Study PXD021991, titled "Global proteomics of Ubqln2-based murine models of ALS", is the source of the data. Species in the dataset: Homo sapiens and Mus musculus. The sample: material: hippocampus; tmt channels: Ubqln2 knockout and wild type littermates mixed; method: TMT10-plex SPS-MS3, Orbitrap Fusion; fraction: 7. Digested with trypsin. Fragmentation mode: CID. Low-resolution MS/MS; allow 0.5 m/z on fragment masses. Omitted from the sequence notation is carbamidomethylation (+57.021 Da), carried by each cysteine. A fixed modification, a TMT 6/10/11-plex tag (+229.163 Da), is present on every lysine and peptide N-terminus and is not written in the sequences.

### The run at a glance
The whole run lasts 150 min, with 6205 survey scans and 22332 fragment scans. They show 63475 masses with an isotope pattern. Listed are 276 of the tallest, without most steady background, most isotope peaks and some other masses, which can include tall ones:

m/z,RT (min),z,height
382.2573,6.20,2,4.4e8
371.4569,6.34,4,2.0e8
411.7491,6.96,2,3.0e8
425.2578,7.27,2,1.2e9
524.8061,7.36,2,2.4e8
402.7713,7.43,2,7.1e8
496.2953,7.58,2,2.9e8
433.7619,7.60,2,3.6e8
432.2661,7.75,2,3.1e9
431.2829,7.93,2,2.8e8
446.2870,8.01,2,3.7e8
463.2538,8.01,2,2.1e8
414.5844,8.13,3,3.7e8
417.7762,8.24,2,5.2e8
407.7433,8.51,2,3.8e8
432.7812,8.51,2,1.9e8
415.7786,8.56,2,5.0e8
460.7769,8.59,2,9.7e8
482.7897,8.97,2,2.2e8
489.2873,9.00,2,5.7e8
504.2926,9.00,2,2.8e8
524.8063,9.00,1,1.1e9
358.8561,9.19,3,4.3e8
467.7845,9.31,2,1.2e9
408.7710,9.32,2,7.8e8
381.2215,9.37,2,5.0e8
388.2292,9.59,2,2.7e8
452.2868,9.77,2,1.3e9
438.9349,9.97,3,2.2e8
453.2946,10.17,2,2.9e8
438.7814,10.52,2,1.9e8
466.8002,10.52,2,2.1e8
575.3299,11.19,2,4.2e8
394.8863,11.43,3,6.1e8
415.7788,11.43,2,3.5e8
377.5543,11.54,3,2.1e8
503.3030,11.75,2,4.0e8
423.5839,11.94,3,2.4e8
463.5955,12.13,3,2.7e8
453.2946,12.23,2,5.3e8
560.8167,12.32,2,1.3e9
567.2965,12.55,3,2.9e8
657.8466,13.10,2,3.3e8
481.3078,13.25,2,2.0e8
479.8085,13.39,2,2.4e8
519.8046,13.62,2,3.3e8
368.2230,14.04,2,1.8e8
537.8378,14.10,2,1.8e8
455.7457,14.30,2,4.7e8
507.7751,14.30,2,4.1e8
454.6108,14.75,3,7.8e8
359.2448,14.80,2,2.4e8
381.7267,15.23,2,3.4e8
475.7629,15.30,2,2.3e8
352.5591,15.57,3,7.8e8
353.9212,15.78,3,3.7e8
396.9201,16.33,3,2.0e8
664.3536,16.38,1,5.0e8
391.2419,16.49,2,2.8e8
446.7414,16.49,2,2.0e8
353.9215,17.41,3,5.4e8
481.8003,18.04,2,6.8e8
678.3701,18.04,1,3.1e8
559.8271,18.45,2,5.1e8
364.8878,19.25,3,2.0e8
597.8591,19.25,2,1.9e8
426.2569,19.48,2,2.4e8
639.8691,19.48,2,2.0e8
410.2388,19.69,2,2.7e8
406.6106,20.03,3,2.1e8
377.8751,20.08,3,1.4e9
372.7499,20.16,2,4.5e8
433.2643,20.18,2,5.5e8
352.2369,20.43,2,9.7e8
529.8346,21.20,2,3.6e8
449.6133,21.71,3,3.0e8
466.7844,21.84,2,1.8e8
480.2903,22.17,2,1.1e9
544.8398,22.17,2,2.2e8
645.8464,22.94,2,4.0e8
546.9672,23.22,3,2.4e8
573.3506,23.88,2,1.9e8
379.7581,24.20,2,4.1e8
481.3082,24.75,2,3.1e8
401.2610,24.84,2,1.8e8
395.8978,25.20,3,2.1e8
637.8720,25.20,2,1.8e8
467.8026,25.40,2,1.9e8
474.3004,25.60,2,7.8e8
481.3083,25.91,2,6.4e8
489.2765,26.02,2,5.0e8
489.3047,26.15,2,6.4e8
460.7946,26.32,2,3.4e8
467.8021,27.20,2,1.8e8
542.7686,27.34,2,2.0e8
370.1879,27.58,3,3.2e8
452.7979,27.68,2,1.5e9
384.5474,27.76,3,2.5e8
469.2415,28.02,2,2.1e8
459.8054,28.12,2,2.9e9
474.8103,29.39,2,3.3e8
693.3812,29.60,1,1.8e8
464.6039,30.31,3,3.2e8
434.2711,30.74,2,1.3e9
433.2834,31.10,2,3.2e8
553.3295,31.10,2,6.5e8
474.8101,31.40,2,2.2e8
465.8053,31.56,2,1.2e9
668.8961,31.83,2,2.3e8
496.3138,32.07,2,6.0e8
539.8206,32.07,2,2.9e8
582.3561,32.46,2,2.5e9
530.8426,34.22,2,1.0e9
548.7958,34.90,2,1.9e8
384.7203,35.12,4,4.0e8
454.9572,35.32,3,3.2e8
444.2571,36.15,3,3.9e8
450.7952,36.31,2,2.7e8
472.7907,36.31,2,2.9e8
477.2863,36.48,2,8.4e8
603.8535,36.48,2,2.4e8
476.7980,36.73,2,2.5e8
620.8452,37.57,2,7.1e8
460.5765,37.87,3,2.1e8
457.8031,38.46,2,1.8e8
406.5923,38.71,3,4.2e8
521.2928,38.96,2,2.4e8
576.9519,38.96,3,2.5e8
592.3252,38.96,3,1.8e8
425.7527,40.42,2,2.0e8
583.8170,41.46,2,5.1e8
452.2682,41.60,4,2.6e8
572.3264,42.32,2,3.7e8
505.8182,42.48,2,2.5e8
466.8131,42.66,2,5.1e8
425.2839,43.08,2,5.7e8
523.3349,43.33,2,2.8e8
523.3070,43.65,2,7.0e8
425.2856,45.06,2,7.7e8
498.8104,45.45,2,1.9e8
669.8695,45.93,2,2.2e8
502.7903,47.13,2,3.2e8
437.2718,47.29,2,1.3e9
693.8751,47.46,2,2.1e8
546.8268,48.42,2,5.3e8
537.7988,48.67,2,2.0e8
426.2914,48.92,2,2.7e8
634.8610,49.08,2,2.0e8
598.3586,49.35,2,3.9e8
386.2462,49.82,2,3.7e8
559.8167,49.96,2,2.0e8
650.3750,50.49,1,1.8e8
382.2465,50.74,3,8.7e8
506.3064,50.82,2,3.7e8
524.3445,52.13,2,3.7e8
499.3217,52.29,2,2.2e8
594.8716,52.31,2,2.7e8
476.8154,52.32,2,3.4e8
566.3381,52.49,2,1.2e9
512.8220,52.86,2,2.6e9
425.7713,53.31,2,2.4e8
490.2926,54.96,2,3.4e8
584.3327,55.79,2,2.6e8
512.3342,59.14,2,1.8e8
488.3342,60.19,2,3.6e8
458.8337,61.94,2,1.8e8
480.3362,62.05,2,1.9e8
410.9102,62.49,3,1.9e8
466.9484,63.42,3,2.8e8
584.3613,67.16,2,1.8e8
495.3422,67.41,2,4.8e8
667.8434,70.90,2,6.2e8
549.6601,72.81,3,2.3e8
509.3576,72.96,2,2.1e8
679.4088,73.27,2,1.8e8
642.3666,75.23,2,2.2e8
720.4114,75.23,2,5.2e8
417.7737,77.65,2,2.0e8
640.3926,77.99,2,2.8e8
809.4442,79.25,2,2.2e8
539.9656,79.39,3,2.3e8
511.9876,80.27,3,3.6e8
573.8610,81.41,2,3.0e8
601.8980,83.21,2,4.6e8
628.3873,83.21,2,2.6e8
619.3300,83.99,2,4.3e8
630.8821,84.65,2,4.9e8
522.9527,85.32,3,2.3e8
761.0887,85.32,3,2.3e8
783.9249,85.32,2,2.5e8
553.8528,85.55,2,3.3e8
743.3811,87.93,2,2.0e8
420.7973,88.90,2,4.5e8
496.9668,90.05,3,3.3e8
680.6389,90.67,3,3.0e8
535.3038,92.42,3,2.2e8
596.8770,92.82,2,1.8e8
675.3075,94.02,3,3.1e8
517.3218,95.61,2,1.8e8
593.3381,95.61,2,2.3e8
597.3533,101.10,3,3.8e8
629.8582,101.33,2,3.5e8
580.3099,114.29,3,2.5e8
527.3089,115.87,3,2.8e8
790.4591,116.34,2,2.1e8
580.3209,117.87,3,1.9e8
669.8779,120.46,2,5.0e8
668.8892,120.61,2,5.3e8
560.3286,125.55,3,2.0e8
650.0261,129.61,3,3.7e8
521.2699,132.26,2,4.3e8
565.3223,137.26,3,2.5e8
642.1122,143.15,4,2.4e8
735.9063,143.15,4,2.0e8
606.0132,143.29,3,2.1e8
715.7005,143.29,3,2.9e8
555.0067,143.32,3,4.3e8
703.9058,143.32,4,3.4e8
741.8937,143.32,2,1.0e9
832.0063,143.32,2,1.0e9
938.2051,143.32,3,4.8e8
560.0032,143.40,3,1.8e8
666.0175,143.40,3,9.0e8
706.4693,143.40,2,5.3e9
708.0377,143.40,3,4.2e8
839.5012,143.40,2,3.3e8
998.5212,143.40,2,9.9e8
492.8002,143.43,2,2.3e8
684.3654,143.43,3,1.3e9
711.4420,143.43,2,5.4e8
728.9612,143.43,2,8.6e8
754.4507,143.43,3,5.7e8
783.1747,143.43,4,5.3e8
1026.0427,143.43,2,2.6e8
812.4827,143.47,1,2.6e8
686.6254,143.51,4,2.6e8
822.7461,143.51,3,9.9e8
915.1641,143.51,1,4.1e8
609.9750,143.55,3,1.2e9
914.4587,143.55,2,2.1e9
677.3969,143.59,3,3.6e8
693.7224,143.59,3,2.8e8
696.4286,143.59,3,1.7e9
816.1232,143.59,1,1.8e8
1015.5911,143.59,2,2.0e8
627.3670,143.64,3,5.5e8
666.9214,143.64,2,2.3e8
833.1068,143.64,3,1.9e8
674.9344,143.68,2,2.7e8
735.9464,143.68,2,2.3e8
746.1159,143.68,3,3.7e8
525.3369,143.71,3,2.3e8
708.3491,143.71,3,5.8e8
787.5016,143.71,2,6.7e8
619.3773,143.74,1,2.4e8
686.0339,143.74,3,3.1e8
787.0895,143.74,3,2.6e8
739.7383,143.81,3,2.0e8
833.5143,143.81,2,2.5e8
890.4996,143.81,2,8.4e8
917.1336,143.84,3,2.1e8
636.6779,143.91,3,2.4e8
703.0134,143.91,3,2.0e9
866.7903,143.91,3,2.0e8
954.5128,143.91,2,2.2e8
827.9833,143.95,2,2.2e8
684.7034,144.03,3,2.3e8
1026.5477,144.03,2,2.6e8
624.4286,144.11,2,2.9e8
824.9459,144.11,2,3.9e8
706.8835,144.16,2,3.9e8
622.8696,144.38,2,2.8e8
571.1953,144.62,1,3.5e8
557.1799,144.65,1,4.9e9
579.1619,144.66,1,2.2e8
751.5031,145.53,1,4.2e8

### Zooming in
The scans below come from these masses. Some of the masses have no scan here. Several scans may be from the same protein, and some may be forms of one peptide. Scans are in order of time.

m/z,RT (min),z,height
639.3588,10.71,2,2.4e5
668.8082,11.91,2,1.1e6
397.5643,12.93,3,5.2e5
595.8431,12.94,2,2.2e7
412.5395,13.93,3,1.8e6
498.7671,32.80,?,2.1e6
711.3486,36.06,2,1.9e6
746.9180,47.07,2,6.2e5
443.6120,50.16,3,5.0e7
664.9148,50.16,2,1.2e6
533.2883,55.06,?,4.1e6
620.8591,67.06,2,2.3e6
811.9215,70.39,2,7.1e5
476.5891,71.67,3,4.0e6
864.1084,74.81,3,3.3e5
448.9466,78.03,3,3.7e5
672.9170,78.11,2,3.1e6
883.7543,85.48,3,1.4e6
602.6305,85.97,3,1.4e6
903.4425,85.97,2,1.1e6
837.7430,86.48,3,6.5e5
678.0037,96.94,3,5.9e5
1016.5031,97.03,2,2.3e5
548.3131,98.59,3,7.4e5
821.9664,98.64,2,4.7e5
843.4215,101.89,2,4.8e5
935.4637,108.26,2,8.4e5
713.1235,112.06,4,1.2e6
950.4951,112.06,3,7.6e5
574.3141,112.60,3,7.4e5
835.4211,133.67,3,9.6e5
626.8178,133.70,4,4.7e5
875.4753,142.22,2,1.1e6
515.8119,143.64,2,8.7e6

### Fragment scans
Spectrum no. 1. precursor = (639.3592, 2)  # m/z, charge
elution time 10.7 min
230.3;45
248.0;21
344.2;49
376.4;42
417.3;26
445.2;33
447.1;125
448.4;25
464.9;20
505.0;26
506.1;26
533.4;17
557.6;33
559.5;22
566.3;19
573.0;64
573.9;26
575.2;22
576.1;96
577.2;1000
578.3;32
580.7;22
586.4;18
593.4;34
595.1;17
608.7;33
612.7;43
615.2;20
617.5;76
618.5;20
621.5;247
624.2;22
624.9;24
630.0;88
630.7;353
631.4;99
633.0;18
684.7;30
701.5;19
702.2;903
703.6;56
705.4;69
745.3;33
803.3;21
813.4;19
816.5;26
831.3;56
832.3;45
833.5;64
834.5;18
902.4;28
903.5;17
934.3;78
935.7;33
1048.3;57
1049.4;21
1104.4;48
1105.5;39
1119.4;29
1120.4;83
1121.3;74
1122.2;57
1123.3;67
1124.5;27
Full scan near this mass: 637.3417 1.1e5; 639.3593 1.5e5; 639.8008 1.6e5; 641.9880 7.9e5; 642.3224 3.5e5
ID: NTQEEAK
How sure: very strong, 99%
Fragment annotation: b2 = 445.2, y2 = 447.1, y3 = 576.1, precursor-18^2 = 630.7, b4 = 702.2, y4 = 705.4, b5 = 831.3, y5 = 833.5, y5 isotope = 834.5, b6 = 902.4, b6 isotope = 903.5, y6 = 934.3

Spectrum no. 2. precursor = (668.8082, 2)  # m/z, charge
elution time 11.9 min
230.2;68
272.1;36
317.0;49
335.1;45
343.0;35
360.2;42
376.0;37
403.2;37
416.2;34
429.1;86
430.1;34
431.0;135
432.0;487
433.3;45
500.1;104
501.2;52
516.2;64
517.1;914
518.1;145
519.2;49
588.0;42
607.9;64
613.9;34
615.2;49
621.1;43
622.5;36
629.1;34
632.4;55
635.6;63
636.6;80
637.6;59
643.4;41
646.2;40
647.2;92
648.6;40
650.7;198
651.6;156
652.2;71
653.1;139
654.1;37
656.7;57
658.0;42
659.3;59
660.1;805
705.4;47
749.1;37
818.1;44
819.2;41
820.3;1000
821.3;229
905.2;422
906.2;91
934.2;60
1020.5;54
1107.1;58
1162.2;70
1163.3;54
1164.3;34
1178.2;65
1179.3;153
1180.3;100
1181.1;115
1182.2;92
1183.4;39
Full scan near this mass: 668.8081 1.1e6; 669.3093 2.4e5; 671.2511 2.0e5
ID: SDSWDNNNR
How sure: very strong, 99%
Fragment annotation: b2 = 432.0, y4-17 = 500.1, y4 = 517.1, y4 isotope = 518.1, b3 = 519.2, y5-17 = 615.2, precursor-18^2 = 660.1, b5 = 820.3, b5 isotope = 821.3, y7 = 905.2, y7 isotope = 906.2, b6 = 934.2

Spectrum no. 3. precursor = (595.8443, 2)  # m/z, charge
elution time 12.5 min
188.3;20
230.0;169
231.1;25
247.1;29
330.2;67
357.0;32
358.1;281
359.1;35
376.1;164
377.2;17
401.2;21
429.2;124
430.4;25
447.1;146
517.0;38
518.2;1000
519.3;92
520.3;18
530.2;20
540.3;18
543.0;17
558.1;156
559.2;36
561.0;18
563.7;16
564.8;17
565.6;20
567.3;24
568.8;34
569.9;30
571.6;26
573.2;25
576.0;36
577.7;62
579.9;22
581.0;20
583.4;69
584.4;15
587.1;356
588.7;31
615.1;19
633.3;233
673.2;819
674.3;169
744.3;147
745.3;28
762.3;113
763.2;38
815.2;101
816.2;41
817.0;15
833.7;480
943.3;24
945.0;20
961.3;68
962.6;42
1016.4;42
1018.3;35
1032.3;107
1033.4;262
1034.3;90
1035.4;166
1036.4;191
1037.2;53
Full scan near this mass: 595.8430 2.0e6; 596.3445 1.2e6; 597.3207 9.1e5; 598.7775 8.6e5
ID: QAEDAAK
How sure: very strong, 99%
Fragment annotation: a1 = 330.2, b1 = 358.1, y1 = 376.1, y1 isotope = 377.2, a2 = 401.2, b2 = 429.2, y2 = 447.1, y3 = 518.2, y3 isotope = 519.3, a3 = 530.2, b3 = 558.1, b3 isotope = 559.2, precursor-18^2 = 587.1, y4 = 633.3, b4 = 673.2, b4 isotope = 674.3, b5 = 744.3, y5 = 762.3, y5 isotope = 763.2, b6 = 815.2, b6 isotope = 816.2

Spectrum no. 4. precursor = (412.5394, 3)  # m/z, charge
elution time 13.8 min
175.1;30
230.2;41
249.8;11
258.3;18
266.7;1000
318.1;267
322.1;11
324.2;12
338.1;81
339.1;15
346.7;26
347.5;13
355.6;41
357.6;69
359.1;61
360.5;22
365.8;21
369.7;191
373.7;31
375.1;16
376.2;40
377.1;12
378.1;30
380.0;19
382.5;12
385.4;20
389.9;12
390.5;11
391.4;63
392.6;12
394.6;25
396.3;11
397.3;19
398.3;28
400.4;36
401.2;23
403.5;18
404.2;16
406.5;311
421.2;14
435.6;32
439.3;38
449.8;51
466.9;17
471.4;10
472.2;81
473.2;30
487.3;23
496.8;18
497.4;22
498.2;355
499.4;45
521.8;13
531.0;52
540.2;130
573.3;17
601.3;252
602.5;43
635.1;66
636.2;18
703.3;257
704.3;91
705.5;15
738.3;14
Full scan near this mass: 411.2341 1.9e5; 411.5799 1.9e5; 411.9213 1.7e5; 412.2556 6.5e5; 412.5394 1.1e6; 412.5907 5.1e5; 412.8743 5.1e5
ID: ELEHCYR
How sure: very strong, 99%
Fragment annotation: y1 = 175.1, y4^2 = 318.1, y2 = 338.1, b1 = 359.1, b4^2 = 369.7, precursor-18^3 = 406.5, y6^2 = 439.3, b5^2 = 449.8, b2 = 472.2, b2 isotope = 473.2, y3 = 498.2, y3 isotope = 499.4, b3 = 601.3, y4 = 635.1, y4 isotope = 636.2

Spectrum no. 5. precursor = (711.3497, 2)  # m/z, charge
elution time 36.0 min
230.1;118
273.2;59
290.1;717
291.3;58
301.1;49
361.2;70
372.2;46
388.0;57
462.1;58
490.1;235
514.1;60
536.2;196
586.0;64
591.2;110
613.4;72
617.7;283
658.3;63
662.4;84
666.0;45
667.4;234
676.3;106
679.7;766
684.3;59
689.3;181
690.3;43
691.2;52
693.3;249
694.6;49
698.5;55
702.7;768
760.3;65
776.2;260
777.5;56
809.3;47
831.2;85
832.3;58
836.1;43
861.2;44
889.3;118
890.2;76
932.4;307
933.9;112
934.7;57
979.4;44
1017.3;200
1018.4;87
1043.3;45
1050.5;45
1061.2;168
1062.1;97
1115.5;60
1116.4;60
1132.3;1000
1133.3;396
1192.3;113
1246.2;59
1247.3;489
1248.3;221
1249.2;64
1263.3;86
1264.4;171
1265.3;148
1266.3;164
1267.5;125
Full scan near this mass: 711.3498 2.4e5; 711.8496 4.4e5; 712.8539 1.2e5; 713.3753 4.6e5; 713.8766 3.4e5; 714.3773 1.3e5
ID: METANLQDDR
How sure: very strong, 99%
Fragment annotation: y2 = 290.1, b1 = 361.2, y3-17 = 388.0, a2 = 462.1, b2 = 490.1, b3 = 591.2, b4 = 662.4, y6 = 760.3, b5 = 776.2, y7 = 831.2, y7 isotope = 832.3, b6 = 889.3, b6 isotope = 890.2, y8 = 932.4, b7 = 1017.3, b7 isotope = 1018.4, y9-18 = 1043.3, y9 = 1061.2, y9 isotope = 1062.1, b8-17 = 1115.5, b8 = 1132.3, b8 isotope = 1133.3, b9 = 1247.3, b9 isotope = 1248.3

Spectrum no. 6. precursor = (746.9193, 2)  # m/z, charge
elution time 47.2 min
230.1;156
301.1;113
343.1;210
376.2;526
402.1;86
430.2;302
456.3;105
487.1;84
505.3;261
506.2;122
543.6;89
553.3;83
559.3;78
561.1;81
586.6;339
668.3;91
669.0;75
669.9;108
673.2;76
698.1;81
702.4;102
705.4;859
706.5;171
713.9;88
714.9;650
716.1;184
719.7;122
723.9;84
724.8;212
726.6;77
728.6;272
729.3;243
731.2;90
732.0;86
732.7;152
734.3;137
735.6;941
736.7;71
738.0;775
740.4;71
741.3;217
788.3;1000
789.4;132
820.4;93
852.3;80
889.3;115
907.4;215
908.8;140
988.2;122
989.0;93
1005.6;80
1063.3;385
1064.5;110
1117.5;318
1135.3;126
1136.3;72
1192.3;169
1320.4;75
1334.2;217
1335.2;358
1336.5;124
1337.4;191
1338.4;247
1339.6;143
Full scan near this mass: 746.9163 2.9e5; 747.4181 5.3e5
ID: AEGVSDTVEK
How sure: very strong, 99%
Fragment annotation: b1 = 301.1, y1 = 376.2, a2 = 402.1, b2 = 430.2, b3 = 487.1, y2 = 505.3, b5 = 673.2, y4 = 705.4, y4 isotope = 706.5, precursor-18^2 = 738.0, b6 = 788.3, b6 isotope = 789.4, y5 = 820.4, b7 = 889.3, y6 = 907.4, b9 = 1117.5

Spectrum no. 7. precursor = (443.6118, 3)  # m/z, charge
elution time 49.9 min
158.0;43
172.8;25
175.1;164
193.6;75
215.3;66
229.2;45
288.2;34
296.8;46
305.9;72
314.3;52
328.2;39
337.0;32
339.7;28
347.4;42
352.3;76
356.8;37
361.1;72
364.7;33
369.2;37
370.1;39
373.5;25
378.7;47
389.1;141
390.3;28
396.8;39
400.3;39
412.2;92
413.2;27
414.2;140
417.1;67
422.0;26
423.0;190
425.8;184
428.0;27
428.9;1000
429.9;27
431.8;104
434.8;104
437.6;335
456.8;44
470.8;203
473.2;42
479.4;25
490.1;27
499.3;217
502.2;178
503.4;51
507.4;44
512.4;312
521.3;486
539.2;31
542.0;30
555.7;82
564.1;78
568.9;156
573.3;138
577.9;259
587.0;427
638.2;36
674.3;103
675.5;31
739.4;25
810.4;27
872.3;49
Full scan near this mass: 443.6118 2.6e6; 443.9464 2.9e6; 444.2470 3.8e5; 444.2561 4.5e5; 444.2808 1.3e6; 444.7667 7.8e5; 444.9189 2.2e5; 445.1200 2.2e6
ID: RAPTTALTLR
How sure: very strong, 99%
Fragment annotation: y1-17 = 158.0, y1 = 175.1, y2 = 288.2, b5^2 = 378.7, y3 = 389.1, y3 isotope = 390.3, b6^2 = 414.2, precursor-18^3 = 437.6, b7^2 = 470.8, y4 = 502.2, b8-18^2 = 512.4, b8^2 = 521.3, b9-18^2 = 568.9, y5 = 573.3, b9^2 = 577.9, y6 = 674.3, y6 isotope = 675.5, y8 = 872.3

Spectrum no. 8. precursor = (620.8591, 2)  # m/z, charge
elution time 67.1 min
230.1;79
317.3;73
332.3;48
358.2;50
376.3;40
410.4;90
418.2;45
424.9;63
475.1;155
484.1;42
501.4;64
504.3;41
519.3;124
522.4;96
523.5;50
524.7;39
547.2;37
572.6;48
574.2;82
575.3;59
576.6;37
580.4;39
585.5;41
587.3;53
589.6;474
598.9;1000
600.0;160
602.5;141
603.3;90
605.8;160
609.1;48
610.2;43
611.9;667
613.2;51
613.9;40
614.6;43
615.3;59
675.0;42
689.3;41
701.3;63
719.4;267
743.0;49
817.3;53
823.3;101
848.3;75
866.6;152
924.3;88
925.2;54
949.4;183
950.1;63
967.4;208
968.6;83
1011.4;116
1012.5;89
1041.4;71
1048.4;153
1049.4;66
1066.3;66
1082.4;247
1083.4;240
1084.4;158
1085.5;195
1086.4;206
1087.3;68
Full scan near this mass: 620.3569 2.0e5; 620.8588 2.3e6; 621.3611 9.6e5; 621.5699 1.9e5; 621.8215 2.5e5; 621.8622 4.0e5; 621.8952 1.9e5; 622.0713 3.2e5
ID: STTVTFTVR
How sure: very strong, 99%
Fragment annotation: b1 = 317.3, y3-17 = 358.2, b2 = 418.2, b3-18 = 501.4, y4-18 = 504.3, b3 = 519.3, y4 = 522.4, precursor-18^2 = 611.9, b5 = 719.4, y7 = 823.3, b6 = 866.6, y8 = 924.3, y8 isotope = 925.2, b7 = 967.4, b7 isotope = 968.6

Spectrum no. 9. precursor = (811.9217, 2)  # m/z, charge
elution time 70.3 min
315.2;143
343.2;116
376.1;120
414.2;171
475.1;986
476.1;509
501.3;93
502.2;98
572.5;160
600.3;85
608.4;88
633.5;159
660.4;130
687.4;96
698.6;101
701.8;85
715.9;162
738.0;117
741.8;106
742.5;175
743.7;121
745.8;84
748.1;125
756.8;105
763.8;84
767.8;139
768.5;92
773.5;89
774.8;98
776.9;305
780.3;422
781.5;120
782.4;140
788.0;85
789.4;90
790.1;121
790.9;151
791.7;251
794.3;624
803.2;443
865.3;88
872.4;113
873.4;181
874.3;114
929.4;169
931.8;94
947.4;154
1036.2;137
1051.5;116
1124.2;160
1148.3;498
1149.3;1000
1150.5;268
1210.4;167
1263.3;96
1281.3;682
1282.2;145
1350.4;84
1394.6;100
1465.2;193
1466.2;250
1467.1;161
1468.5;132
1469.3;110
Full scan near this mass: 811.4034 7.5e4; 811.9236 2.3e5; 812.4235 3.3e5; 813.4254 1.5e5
ID: LASASTWSDGGSVR
How sure: very weak, 20%
Not ruled out: IASASTWSDGGSVR [very weak, 20%]; something else [weak, 60%]
Leucine and isoleucine cannot be told apart here.
Fragment annotation, taking the likeliest candidate: a1 = 315.2, b1 = 343.2, b2 = 414.2, y5 = 475.1, b3 = 501.3, b4 = 572.5, precursor-18^2 = 803.2, y9-17 = 947.4, y10 = 1051.5, b9 = 1148.3

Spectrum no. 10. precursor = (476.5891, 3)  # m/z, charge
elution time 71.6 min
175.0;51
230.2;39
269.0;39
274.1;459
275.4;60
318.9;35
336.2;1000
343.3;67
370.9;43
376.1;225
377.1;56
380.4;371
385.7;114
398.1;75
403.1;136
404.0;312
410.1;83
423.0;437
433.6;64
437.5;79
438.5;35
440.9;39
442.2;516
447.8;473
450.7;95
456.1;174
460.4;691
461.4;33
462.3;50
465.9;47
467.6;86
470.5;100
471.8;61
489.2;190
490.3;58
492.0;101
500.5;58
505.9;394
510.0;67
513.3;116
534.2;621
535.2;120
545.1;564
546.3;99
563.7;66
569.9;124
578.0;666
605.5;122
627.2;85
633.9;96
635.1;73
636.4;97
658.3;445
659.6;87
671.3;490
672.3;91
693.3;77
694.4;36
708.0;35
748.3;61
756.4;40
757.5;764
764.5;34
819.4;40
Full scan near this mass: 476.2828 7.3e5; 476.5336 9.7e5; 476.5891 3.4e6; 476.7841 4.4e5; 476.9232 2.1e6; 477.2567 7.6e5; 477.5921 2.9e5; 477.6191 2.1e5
ID: EADLVHMEVR
How sure: very strong, 99%
Fragment annotation: y1 = 175.0, y2 = 274.1, y5^2 = 336.2, y6^2 = 385.7, y3 = 403.1, y7^2 = 442.2, b6^2 = 447.8, precursor-18^3 = 470.5, b7^2 = 513.3, y4 = 534.2, b3 = 545.1, b3 isotope = 546.3, b8^2 = 578.0, b9^2 = 627.2, b4 = 658.3, y5 = 671.3, y5 isotope = 672.3

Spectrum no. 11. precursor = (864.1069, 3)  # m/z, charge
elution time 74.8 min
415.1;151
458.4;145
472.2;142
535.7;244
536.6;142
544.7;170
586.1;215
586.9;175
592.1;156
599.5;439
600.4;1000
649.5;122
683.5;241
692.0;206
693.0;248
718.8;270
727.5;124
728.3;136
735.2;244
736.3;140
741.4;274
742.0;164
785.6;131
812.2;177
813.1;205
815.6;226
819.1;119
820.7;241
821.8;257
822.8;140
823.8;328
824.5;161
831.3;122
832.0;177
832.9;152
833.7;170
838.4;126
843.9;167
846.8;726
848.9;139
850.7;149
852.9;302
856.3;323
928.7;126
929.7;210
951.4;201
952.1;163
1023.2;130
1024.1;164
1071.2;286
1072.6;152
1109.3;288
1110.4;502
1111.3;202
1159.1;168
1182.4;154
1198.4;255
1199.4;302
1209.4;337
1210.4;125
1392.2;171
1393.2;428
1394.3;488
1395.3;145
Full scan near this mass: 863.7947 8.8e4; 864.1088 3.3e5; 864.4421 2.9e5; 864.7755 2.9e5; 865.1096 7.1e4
ID: REEGQLQQPSVSASEGTGLMTR
How sure: strong, 85%
Not ruled out: something else [very weak, 15%]
Fragment annotation: b5^2 = 415.1, b7^2 = 535.7, b8^2 = 599.5, y7 = 735.2, y7 isotope = 736.3, b11^2 = 741.4, b13^2 = 820.7, b15^2 = 928.7, y9 = 951.4, y11 = 1109.3, b8 = 1198.4, b21-18^2 = 1199.4

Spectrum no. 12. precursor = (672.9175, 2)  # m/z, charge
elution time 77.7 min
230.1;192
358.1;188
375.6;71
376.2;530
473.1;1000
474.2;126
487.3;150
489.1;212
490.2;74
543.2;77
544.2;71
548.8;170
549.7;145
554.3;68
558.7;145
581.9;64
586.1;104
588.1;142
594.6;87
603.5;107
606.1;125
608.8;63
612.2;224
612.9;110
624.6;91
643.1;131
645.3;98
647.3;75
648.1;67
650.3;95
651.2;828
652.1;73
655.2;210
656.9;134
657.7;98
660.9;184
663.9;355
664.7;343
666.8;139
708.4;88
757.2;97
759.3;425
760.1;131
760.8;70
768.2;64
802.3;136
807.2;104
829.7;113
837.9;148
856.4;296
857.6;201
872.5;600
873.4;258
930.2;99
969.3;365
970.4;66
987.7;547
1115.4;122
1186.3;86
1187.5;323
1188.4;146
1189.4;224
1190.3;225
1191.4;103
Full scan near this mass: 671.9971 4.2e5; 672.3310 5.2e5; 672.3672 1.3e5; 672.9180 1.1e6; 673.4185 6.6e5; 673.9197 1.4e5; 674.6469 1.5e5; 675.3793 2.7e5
ID: QDIGNVIK
How sure: very strong, 99%
Fragment annotation: b1 = 358.1, y1 = 376.2, b2 = 473.1, b2 isotope = 474.2, y2 = 489.1, y2 isotope = 490.2, b3 = 586.1, y3 = 588.1, b4 = 643.1, precursor-18^2 = 663.9, b5 = 757.2, y5 = 759.3, y5 isotope = 760.1, b6 = 856.4, b6 isotope = 857.6, y6 = 872.5, y6 isotope = 873.4, b7 = 969.3, y7 = 987.7

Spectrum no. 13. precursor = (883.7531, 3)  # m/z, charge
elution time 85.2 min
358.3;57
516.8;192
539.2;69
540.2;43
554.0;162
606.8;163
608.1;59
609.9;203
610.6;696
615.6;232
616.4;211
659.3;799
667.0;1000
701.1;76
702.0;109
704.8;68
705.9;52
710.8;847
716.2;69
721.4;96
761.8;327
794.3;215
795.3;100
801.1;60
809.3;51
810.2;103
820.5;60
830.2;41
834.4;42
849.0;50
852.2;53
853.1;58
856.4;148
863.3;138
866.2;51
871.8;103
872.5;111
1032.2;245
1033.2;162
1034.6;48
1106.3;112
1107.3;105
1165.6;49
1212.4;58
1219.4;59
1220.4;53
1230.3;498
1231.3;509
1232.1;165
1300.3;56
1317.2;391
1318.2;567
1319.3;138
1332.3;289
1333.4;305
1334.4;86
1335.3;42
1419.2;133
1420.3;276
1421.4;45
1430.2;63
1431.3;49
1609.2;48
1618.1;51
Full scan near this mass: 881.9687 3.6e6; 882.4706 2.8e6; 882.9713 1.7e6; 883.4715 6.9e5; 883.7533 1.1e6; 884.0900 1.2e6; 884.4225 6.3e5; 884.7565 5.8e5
ID: QSYGESPQLLSPTPTEGDQDDR
How sure: strong, 90%
Fragment annotation: b1 = 358.3, y9^2 = 516.8, y11-18^2 = 606.8, b3 = 608.1, y11^2 = 615.6, y12^2 = 659.3, b10^2 = 667.0, b11-18^2 = 701.1, b11^2 = 710.8, b5 = 794.3, b5 isotope = 795.3, b13^2 = 809.3, b14-18^2 = 849.0, b6-18 = 863.3, y9 = 1032.2, y9 isotope = 1033.2, b8 = 1106.3, y11-18 = 1212.4, b9 = 1219.4, b9 isotope = 1220.4, y11 = 1230.3, y12-17 = 1300.3, y12 = 1317.2

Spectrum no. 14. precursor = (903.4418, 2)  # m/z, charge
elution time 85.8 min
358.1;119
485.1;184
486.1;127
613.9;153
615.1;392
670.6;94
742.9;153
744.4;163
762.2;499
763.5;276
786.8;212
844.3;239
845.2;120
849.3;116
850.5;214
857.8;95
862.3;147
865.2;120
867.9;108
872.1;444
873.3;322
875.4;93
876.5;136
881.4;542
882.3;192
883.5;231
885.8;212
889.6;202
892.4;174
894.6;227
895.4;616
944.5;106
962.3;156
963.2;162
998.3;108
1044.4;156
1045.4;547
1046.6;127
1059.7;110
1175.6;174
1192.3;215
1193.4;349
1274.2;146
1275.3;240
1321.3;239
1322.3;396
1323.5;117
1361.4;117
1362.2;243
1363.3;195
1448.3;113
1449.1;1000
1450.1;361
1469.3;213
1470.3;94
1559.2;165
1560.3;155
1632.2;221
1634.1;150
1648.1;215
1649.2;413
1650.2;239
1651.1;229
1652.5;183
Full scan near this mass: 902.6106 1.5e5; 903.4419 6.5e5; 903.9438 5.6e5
ID: QSSTESITEEFYR
How sure: very strong, 99%
Fragment annotation: b1 = 358.1, y3 = 485.1, y4 = 613.9, b4-18 = 615.1, b5-18 = 744.4, b5 = 762.2, y6 = 844.3, y6 isotope = 845.2, b6 = 849.3, precursor-18^2 = 894.6, b7-18 = 944.5, b7 = 962.3, y8 = 1044.4, b8-18 = 1045.4, b9-17 = 1175.6, y11 = 1361.4, y12 = 1448.3

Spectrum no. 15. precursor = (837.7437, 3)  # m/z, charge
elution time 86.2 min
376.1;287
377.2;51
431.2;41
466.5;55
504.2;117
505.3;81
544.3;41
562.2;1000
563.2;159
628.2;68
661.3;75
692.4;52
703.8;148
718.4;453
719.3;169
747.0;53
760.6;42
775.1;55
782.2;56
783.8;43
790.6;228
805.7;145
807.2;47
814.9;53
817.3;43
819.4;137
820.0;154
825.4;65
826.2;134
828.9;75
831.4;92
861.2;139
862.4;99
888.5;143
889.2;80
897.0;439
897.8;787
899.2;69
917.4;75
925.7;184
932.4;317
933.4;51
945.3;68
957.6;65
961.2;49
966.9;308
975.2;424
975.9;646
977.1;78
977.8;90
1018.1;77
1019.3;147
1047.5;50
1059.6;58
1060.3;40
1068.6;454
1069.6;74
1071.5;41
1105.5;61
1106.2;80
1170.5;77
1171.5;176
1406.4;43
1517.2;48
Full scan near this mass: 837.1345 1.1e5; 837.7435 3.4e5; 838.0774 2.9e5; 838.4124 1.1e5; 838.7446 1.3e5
ID: GSQCQAASSGNECNLGVWK
How sure: very strong, 99%
Fragment annotation: y1 = 376.1, y1 isotope = 377.2, y2 = 562.2, y2 isotope = 563.2, y3 = 661.3, b12^2 or y10^2 = 703.8, y4 = 718.4, y4 isotope = 719.3, y11^2 = 747.0, b13^2 = 783.8, y12^2 = 790.6, y13^2 = 826.2, y5 = 831.4, b6 = 861.2, b6 isotope = 862.4, b15-18^2 = 888.5, b15^2 = 897.8, b16^2 or y15^2 = 925.7, b7 = 932.4, b7 isotope = 933.4, y6 = 945.3, b17^2 = 975.9, b8 = 1019.3, b18^2 = 1068.6, y7 = 1105.5, b9 = 1106.2, b12 = 1406.4

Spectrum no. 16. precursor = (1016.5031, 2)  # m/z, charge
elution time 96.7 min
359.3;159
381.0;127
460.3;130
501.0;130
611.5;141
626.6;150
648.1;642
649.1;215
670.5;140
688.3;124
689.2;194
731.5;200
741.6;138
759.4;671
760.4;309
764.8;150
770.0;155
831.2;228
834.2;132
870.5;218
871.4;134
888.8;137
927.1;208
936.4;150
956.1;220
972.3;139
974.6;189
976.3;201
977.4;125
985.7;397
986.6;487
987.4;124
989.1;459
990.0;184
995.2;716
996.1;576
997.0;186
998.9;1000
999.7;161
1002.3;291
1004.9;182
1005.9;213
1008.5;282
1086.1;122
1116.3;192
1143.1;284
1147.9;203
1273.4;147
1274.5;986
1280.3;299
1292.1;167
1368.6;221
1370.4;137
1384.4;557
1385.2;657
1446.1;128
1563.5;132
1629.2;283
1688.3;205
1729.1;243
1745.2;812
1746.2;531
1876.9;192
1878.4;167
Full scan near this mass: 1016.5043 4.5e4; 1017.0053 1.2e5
ID: DNQTAPQTLADMGGDLR
How sure: very strong, 99%
Fragment annotation: y4 = 460.3, y6 = 648.1, y6 isotope = 649.1, b4-18 = 670.5, b4 = 688.3, a5 = 731.5, b5 = 759.4, b5 isotope = 760.4, y8 = 834.2, y12 = 1273.4

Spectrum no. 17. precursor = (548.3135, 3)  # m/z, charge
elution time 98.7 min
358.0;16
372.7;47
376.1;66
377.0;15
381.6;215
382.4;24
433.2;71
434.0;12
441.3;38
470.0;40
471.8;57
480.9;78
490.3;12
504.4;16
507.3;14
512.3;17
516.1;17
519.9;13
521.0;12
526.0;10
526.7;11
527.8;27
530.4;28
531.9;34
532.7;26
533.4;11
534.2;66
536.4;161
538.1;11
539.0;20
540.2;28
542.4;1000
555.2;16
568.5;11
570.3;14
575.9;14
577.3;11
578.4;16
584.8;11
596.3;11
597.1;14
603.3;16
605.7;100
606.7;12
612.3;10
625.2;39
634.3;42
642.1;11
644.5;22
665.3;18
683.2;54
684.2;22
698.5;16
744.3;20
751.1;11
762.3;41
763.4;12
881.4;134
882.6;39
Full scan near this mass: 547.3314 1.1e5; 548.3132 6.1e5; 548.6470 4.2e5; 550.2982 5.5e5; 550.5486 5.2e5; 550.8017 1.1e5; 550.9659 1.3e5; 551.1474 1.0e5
ID: EPNLPTPMTGK
How sure: very strong, 99%
Fragment annotation: y1 = 376.1, y1 isotope = 377.0, y5^2 or b5-18^2 = 381.6, y2 = 433.2, y2 isotope = 434.0, b6^2 = 441.3, y3 = 534.2, precursor-18^3 = 542.4, b9^2 = 605.7, b10-18^2 = 625.2, b4 = 683.2, b4 isotope = 684.2, y5-18 = 744.3, b6 = 881.4

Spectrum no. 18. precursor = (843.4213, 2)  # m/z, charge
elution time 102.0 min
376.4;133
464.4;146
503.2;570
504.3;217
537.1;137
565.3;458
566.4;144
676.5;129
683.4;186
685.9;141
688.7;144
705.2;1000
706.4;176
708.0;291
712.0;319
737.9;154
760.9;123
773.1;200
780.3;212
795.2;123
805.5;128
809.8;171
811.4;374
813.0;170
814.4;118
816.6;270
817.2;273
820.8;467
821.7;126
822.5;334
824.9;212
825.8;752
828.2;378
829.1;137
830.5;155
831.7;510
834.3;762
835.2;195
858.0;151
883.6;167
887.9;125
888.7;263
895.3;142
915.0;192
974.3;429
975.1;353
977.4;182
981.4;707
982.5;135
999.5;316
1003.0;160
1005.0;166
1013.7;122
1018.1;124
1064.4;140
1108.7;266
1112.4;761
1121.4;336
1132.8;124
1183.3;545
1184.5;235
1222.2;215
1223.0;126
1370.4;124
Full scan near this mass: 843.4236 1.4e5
ID: SFTFPGDSDSLQR
How sure: very strong, 99%
Fragment annotation: y4 = 503.2, y4 isotope = 504.3, a3 = 537.1, b3 = 565.3, b3 isotope = 566.4, y6 = 705.2, y6 isotope = 706.4, b4 = 712.0, precursor-18^2 = 834.3, y9 = 974.3, b7 = 981.4, b7 isotope = 982.5, y10 = 1121.4, b9 = 1183.3, b9 isotope = 1184.5

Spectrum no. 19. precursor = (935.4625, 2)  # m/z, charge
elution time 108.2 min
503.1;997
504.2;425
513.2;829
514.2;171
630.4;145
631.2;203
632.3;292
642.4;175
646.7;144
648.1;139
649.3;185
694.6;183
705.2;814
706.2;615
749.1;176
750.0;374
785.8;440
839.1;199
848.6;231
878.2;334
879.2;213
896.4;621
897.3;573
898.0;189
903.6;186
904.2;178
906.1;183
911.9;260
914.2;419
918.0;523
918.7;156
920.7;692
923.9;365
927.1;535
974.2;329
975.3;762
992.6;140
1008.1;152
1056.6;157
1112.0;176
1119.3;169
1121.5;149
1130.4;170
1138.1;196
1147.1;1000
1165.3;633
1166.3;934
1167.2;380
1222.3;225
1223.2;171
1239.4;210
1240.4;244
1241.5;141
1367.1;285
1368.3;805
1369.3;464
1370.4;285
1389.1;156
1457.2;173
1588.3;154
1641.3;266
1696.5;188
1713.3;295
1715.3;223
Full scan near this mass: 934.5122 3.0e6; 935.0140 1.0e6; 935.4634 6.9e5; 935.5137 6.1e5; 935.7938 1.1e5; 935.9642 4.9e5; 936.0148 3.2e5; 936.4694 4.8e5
Compared with scan 18, this peptide measures about 184.08 Da heavier. Shared peaks include that scan's y4, y6, y9 and y10. Moved by the same mass: that scan's b3 to 749.1 (b5 here), b4 to 896.4 (b6 here), b7 to 1165.3 (b9 here).
ID: PSSFTFPGDSDSLQR
How sure: moderate, 75%
Not ruled out: something else [very weak, 25%]
Fragment annotation: y4 = 503.1, y4 isotope = 504.2, b4 = 648.1, y6 = 705.2, b5 = 749.1, b6-18 = 878.2, b6-18 isotope = 879.2, b6 = 896.4, precursor-17^2 = 927.1, y9 = 974.2, b7-18 = 975.3, y10 = 1121.5, b9 = 1165.3, y11 = 1222.3, y11 isotope = 1223.2

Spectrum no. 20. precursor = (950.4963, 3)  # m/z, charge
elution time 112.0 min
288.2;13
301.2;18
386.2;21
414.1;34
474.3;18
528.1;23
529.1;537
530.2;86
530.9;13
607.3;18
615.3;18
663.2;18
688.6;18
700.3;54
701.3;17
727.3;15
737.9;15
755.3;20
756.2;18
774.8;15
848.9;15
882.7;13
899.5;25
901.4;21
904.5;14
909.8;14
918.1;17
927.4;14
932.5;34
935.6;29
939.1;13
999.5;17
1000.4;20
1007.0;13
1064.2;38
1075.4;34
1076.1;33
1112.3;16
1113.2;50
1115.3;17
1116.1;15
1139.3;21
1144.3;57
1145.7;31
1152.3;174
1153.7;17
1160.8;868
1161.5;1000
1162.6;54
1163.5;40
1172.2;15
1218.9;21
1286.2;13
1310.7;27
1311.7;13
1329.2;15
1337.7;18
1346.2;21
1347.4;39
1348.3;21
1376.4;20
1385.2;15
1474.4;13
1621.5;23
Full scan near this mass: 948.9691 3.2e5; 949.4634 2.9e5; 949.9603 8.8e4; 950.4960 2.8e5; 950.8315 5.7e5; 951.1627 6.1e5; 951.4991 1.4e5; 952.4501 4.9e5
ID: ALDPPNTNCYVCASKPEVTVR
How sure: very strong, 99%
Fragment annotation: a2 = 386.2, b2 = 414.1, b3 = 529.1, b3 isotope = 530.2, y6 = 700.3, y6 isotope = 701.3, y13^2 = 899.5, y16^2 = 1064.2, b15^2 = 1075.4, y18-18^2 or y18-17^2 = 1152.3, y18^2 = 1161.5, y19^2 = 1218.9

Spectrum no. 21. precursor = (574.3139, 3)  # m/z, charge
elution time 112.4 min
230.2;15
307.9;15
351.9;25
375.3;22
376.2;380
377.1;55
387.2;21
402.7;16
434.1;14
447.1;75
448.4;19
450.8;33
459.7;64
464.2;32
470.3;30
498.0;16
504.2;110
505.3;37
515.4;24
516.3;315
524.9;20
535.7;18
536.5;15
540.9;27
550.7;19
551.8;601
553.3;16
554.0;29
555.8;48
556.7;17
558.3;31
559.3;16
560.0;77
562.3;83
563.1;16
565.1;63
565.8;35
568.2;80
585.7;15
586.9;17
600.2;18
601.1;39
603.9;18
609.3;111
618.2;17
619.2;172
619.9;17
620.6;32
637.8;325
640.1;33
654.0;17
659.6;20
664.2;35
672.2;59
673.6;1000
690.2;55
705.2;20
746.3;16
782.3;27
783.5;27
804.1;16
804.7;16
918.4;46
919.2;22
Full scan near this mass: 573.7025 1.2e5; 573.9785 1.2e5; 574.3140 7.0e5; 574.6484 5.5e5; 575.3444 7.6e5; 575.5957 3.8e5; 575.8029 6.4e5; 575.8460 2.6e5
ID: GDSWATALADGAK
How sure: very strong, 99%
Fragment annotation: y1 = 376.2, y1 isotope = 377.1, y2 = 447.1, b7^2 = 459.7, y3 = 504.2, y3 isotope = 505.3, b8^2 = 516.3, b9^2 = 551.8, b10^2 = 609.3, y4 = 619.2, b11^2 = 637.8, b12-18^2 = 664.2, b12^2 = 673.6, y5 = 690.2, b7 = 918.4, b7 isotope = 919.2

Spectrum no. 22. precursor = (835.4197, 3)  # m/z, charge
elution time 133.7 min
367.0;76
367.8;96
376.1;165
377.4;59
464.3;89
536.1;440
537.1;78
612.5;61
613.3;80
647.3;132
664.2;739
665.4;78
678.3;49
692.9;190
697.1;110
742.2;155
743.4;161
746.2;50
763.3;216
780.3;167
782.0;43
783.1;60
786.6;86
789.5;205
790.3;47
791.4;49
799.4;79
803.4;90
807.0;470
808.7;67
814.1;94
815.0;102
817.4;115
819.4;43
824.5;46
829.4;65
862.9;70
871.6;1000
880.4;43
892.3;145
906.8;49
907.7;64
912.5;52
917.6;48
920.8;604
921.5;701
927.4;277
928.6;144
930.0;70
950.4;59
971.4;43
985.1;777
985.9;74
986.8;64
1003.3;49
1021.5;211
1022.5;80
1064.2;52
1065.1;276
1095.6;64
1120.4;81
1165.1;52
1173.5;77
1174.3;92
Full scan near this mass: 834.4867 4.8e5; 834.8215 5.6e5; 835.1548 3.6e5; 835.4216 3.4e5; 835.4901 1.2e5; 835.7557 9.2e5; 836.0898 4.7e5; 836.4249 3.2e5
ID: GHIGWFPAECVEEVQCK
How sure: very strong, 99%
Fragment annotation: y1 = 376.1, b6^2 = 464.3, y2 = 536.1, y3-17 = 647.3, y3 = 664.2, y3 isotope = 665.4, b10^2 = 692.9, b11^2 = 742.2, y4-17 = 746.2, y4 = 763.3, b5 = 780.3, y11^2 = 789.5, b12^2 = 807.0, b13^2 = 871.6, y5 = 892.3, b14^2 = 920.8, b6 = 927.4, b15^2 = 985.1, y6-18 = 1003.3, y6 = 1021.5, y6 isotope = 1022.5, b16^2 = 1065.1, b8 = 1095.6, y7 = 1120.4

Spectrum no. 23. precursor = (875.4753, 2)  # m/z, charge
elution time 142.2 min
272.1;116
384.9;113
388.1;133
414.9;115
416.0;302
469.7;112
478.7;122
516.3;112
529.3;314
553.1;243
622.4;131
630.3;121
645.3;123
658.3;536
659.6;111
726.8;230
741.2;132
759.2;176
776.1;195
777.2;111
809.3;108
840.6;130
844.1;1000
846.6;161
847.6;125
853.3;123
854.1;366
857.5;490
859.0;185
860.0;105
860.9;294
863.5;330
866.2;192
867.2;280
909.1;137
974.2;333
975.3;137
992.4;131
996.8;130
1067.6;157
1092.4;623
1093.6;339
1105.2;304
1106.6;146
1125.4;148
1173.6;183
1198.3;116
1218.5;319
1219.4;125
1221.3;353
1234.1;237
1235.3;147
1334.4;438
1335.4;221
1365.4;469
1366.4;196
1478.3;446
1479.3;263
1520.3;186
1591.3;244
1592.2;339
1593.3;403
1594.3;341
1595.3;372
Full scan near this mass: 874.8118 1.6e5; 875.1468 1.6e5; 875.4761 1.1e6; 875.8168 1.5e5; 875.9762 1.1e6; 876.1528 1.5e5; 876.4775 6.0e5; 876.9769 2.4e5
ID: GELETSQMLFIPR
How sure: very strong, 99%
Fragment annotation: y2 = 272.1, y3 = 384.9, a2 = 388.1, b2 = 416.0, b3 = 529.3, y5 = 645.3, b4 = 658.3, b5-18 = 741.2, b5 = 759.2, y6 = 776.1, y6 isotope = 777.2, precursor-18^2 = 866.2, b7 = 974.2, b7 isotope = 975.3, y9 = 1092.4, y9 isotope = 1093.6, b8 = 1105.2, b9 = 1218.5, b9 isotope = 1219.4, y10 = 1221.3, y11 = 1334.4, y11 isotope = 1335.4, b10 = 1365.4, b10 isotope = 1366.4

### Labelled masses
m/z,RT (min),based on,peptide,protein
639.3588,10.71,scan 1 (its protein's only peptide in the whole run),NTQEEAK,Predicted gene 7694 (J3QNH8) (rests on one peptide)
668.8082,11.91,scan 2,SDSWDNNNR,Tnrc6b
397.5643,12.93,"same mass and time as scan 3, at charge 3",QAEDAAK,Uba2
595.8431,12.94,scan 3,QAEDAAK,Uba2
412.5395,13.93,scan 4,ELEHCYR,Herc1
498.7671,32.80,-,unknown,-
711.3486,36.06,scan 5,METANLQDDR,Phf3
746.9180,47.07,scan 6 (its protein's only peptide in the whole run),AEGVSDTVEK,Mdm1 (rests on one peptide)
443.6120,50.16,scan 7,RAPTTALTLR,Shank2
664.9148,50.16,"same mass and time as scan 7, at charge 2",RAPTTALTLR,Shank2
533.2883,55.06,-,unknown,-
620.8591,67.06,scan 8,STTVTFTVR,Shank2
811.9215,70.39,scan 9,LASASTWSDGGSVR (only a guess),"Tnrc6b, if the peptide is right"
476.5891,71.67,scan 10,EADLVHMEVR,Sorcs3
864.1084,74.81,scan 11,REEGQLQQPSVSASEGTGLMTR,Herc1
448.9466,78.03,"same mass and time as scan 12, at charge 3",QDIGNVIK,Sorcs3
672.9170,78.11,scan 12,QDIGNVIK,Sorcs3
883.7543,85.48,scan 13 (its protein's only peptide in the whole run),QSYGESPQLLSPTPTEGDQDDR,Ablim2 (or a close relative) (rests on one peptide)
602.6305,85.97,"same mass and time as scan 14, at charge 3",QSSTESITEEFYR,Sphkap
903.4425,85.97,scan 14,QSSTESITEEFYR,Sphkap
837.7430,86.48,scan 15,GSQCQAASSGNECNLGVWK,Tnrc6b
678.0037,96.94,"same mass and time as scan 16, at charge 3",DNQTAPQTLADMGGDLR,Herc1
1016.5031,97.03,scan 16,DNQTAPQTLADMGGDLR,Herc1
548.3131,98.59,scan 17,EPNLPTPMTGK,Tnrc6b
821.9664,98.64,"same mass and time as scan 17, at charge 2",EPNLPTPMTGK,Tnrc6b
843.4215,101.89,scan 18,SFTFPGDSDSLQR,Trio
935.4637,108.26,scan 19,PSSFTFPGDSDSLQR (uncertain),"Trio, if the peptide is right"
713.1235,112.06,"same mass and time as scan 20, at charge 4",ALDPPNTNCYVCASKPEVTVR,Uba2
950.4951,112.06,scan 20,ALDPPNTNCYVCASKPEVTVR,Uba2
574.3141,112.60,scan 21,GDSWATALADGAK,Sorcs3
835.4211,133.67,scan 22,GHIGWFPAECVEEVQCK,Shank2
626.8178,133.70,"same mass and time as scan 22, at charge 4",GHIGWFPAECVEEVQCK,Shank2
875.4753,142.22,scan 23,GELETSQMLFIPR,Sphkap
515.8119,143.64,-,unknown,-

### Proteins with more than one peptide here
- Scans 2, 15 and 17: 3 peptides of Trinucleotide repeat-containing gene 6B protein (Tnrc6b, Q8BKI2). These scans cover residues 279-297, 507-515 and 956-966 of its 1810 residues. Scan 9 may belong here too.
- Scans 3 and 20: 2 peptides of SUMO-activating enzyme subunit 2 (Uba2, Q9Z1F9). These scans cover residues 431-451 and 556-562 of its 638 residues.
- Scans 4, 11 and 16: 3 peptides of HECT-type E3 ubiquitin transferase (Herc1, E9PZP8). These scans cover residues 1467-1488, 3399-3415 and 3572-3578 of its 4859 residues.
- Scans 7, 8 and 22: 3 peptides of SH3 and multiple ankyrin repeat domains protein 2 (Shank2, Q80Z38). These scans cover residues 191-207, 360-369 and 1298-1306 of its 1476 residues.
- Scans 10, 12 and 21: 3 peptides of VPS10 domain-containing receptor SorCS3 (Sorcs3, Q8VI51). These scans cover residues 140-152, 348-357 and 1020-1027 of its 1219 residues.
- Scans 14 and 23: 2 peptides of A-kinase anchor protein SPHKAP (Sphkap, Q6NSW3). These scans cover residues 328-340 and 1169-1181 of its 1687 residues.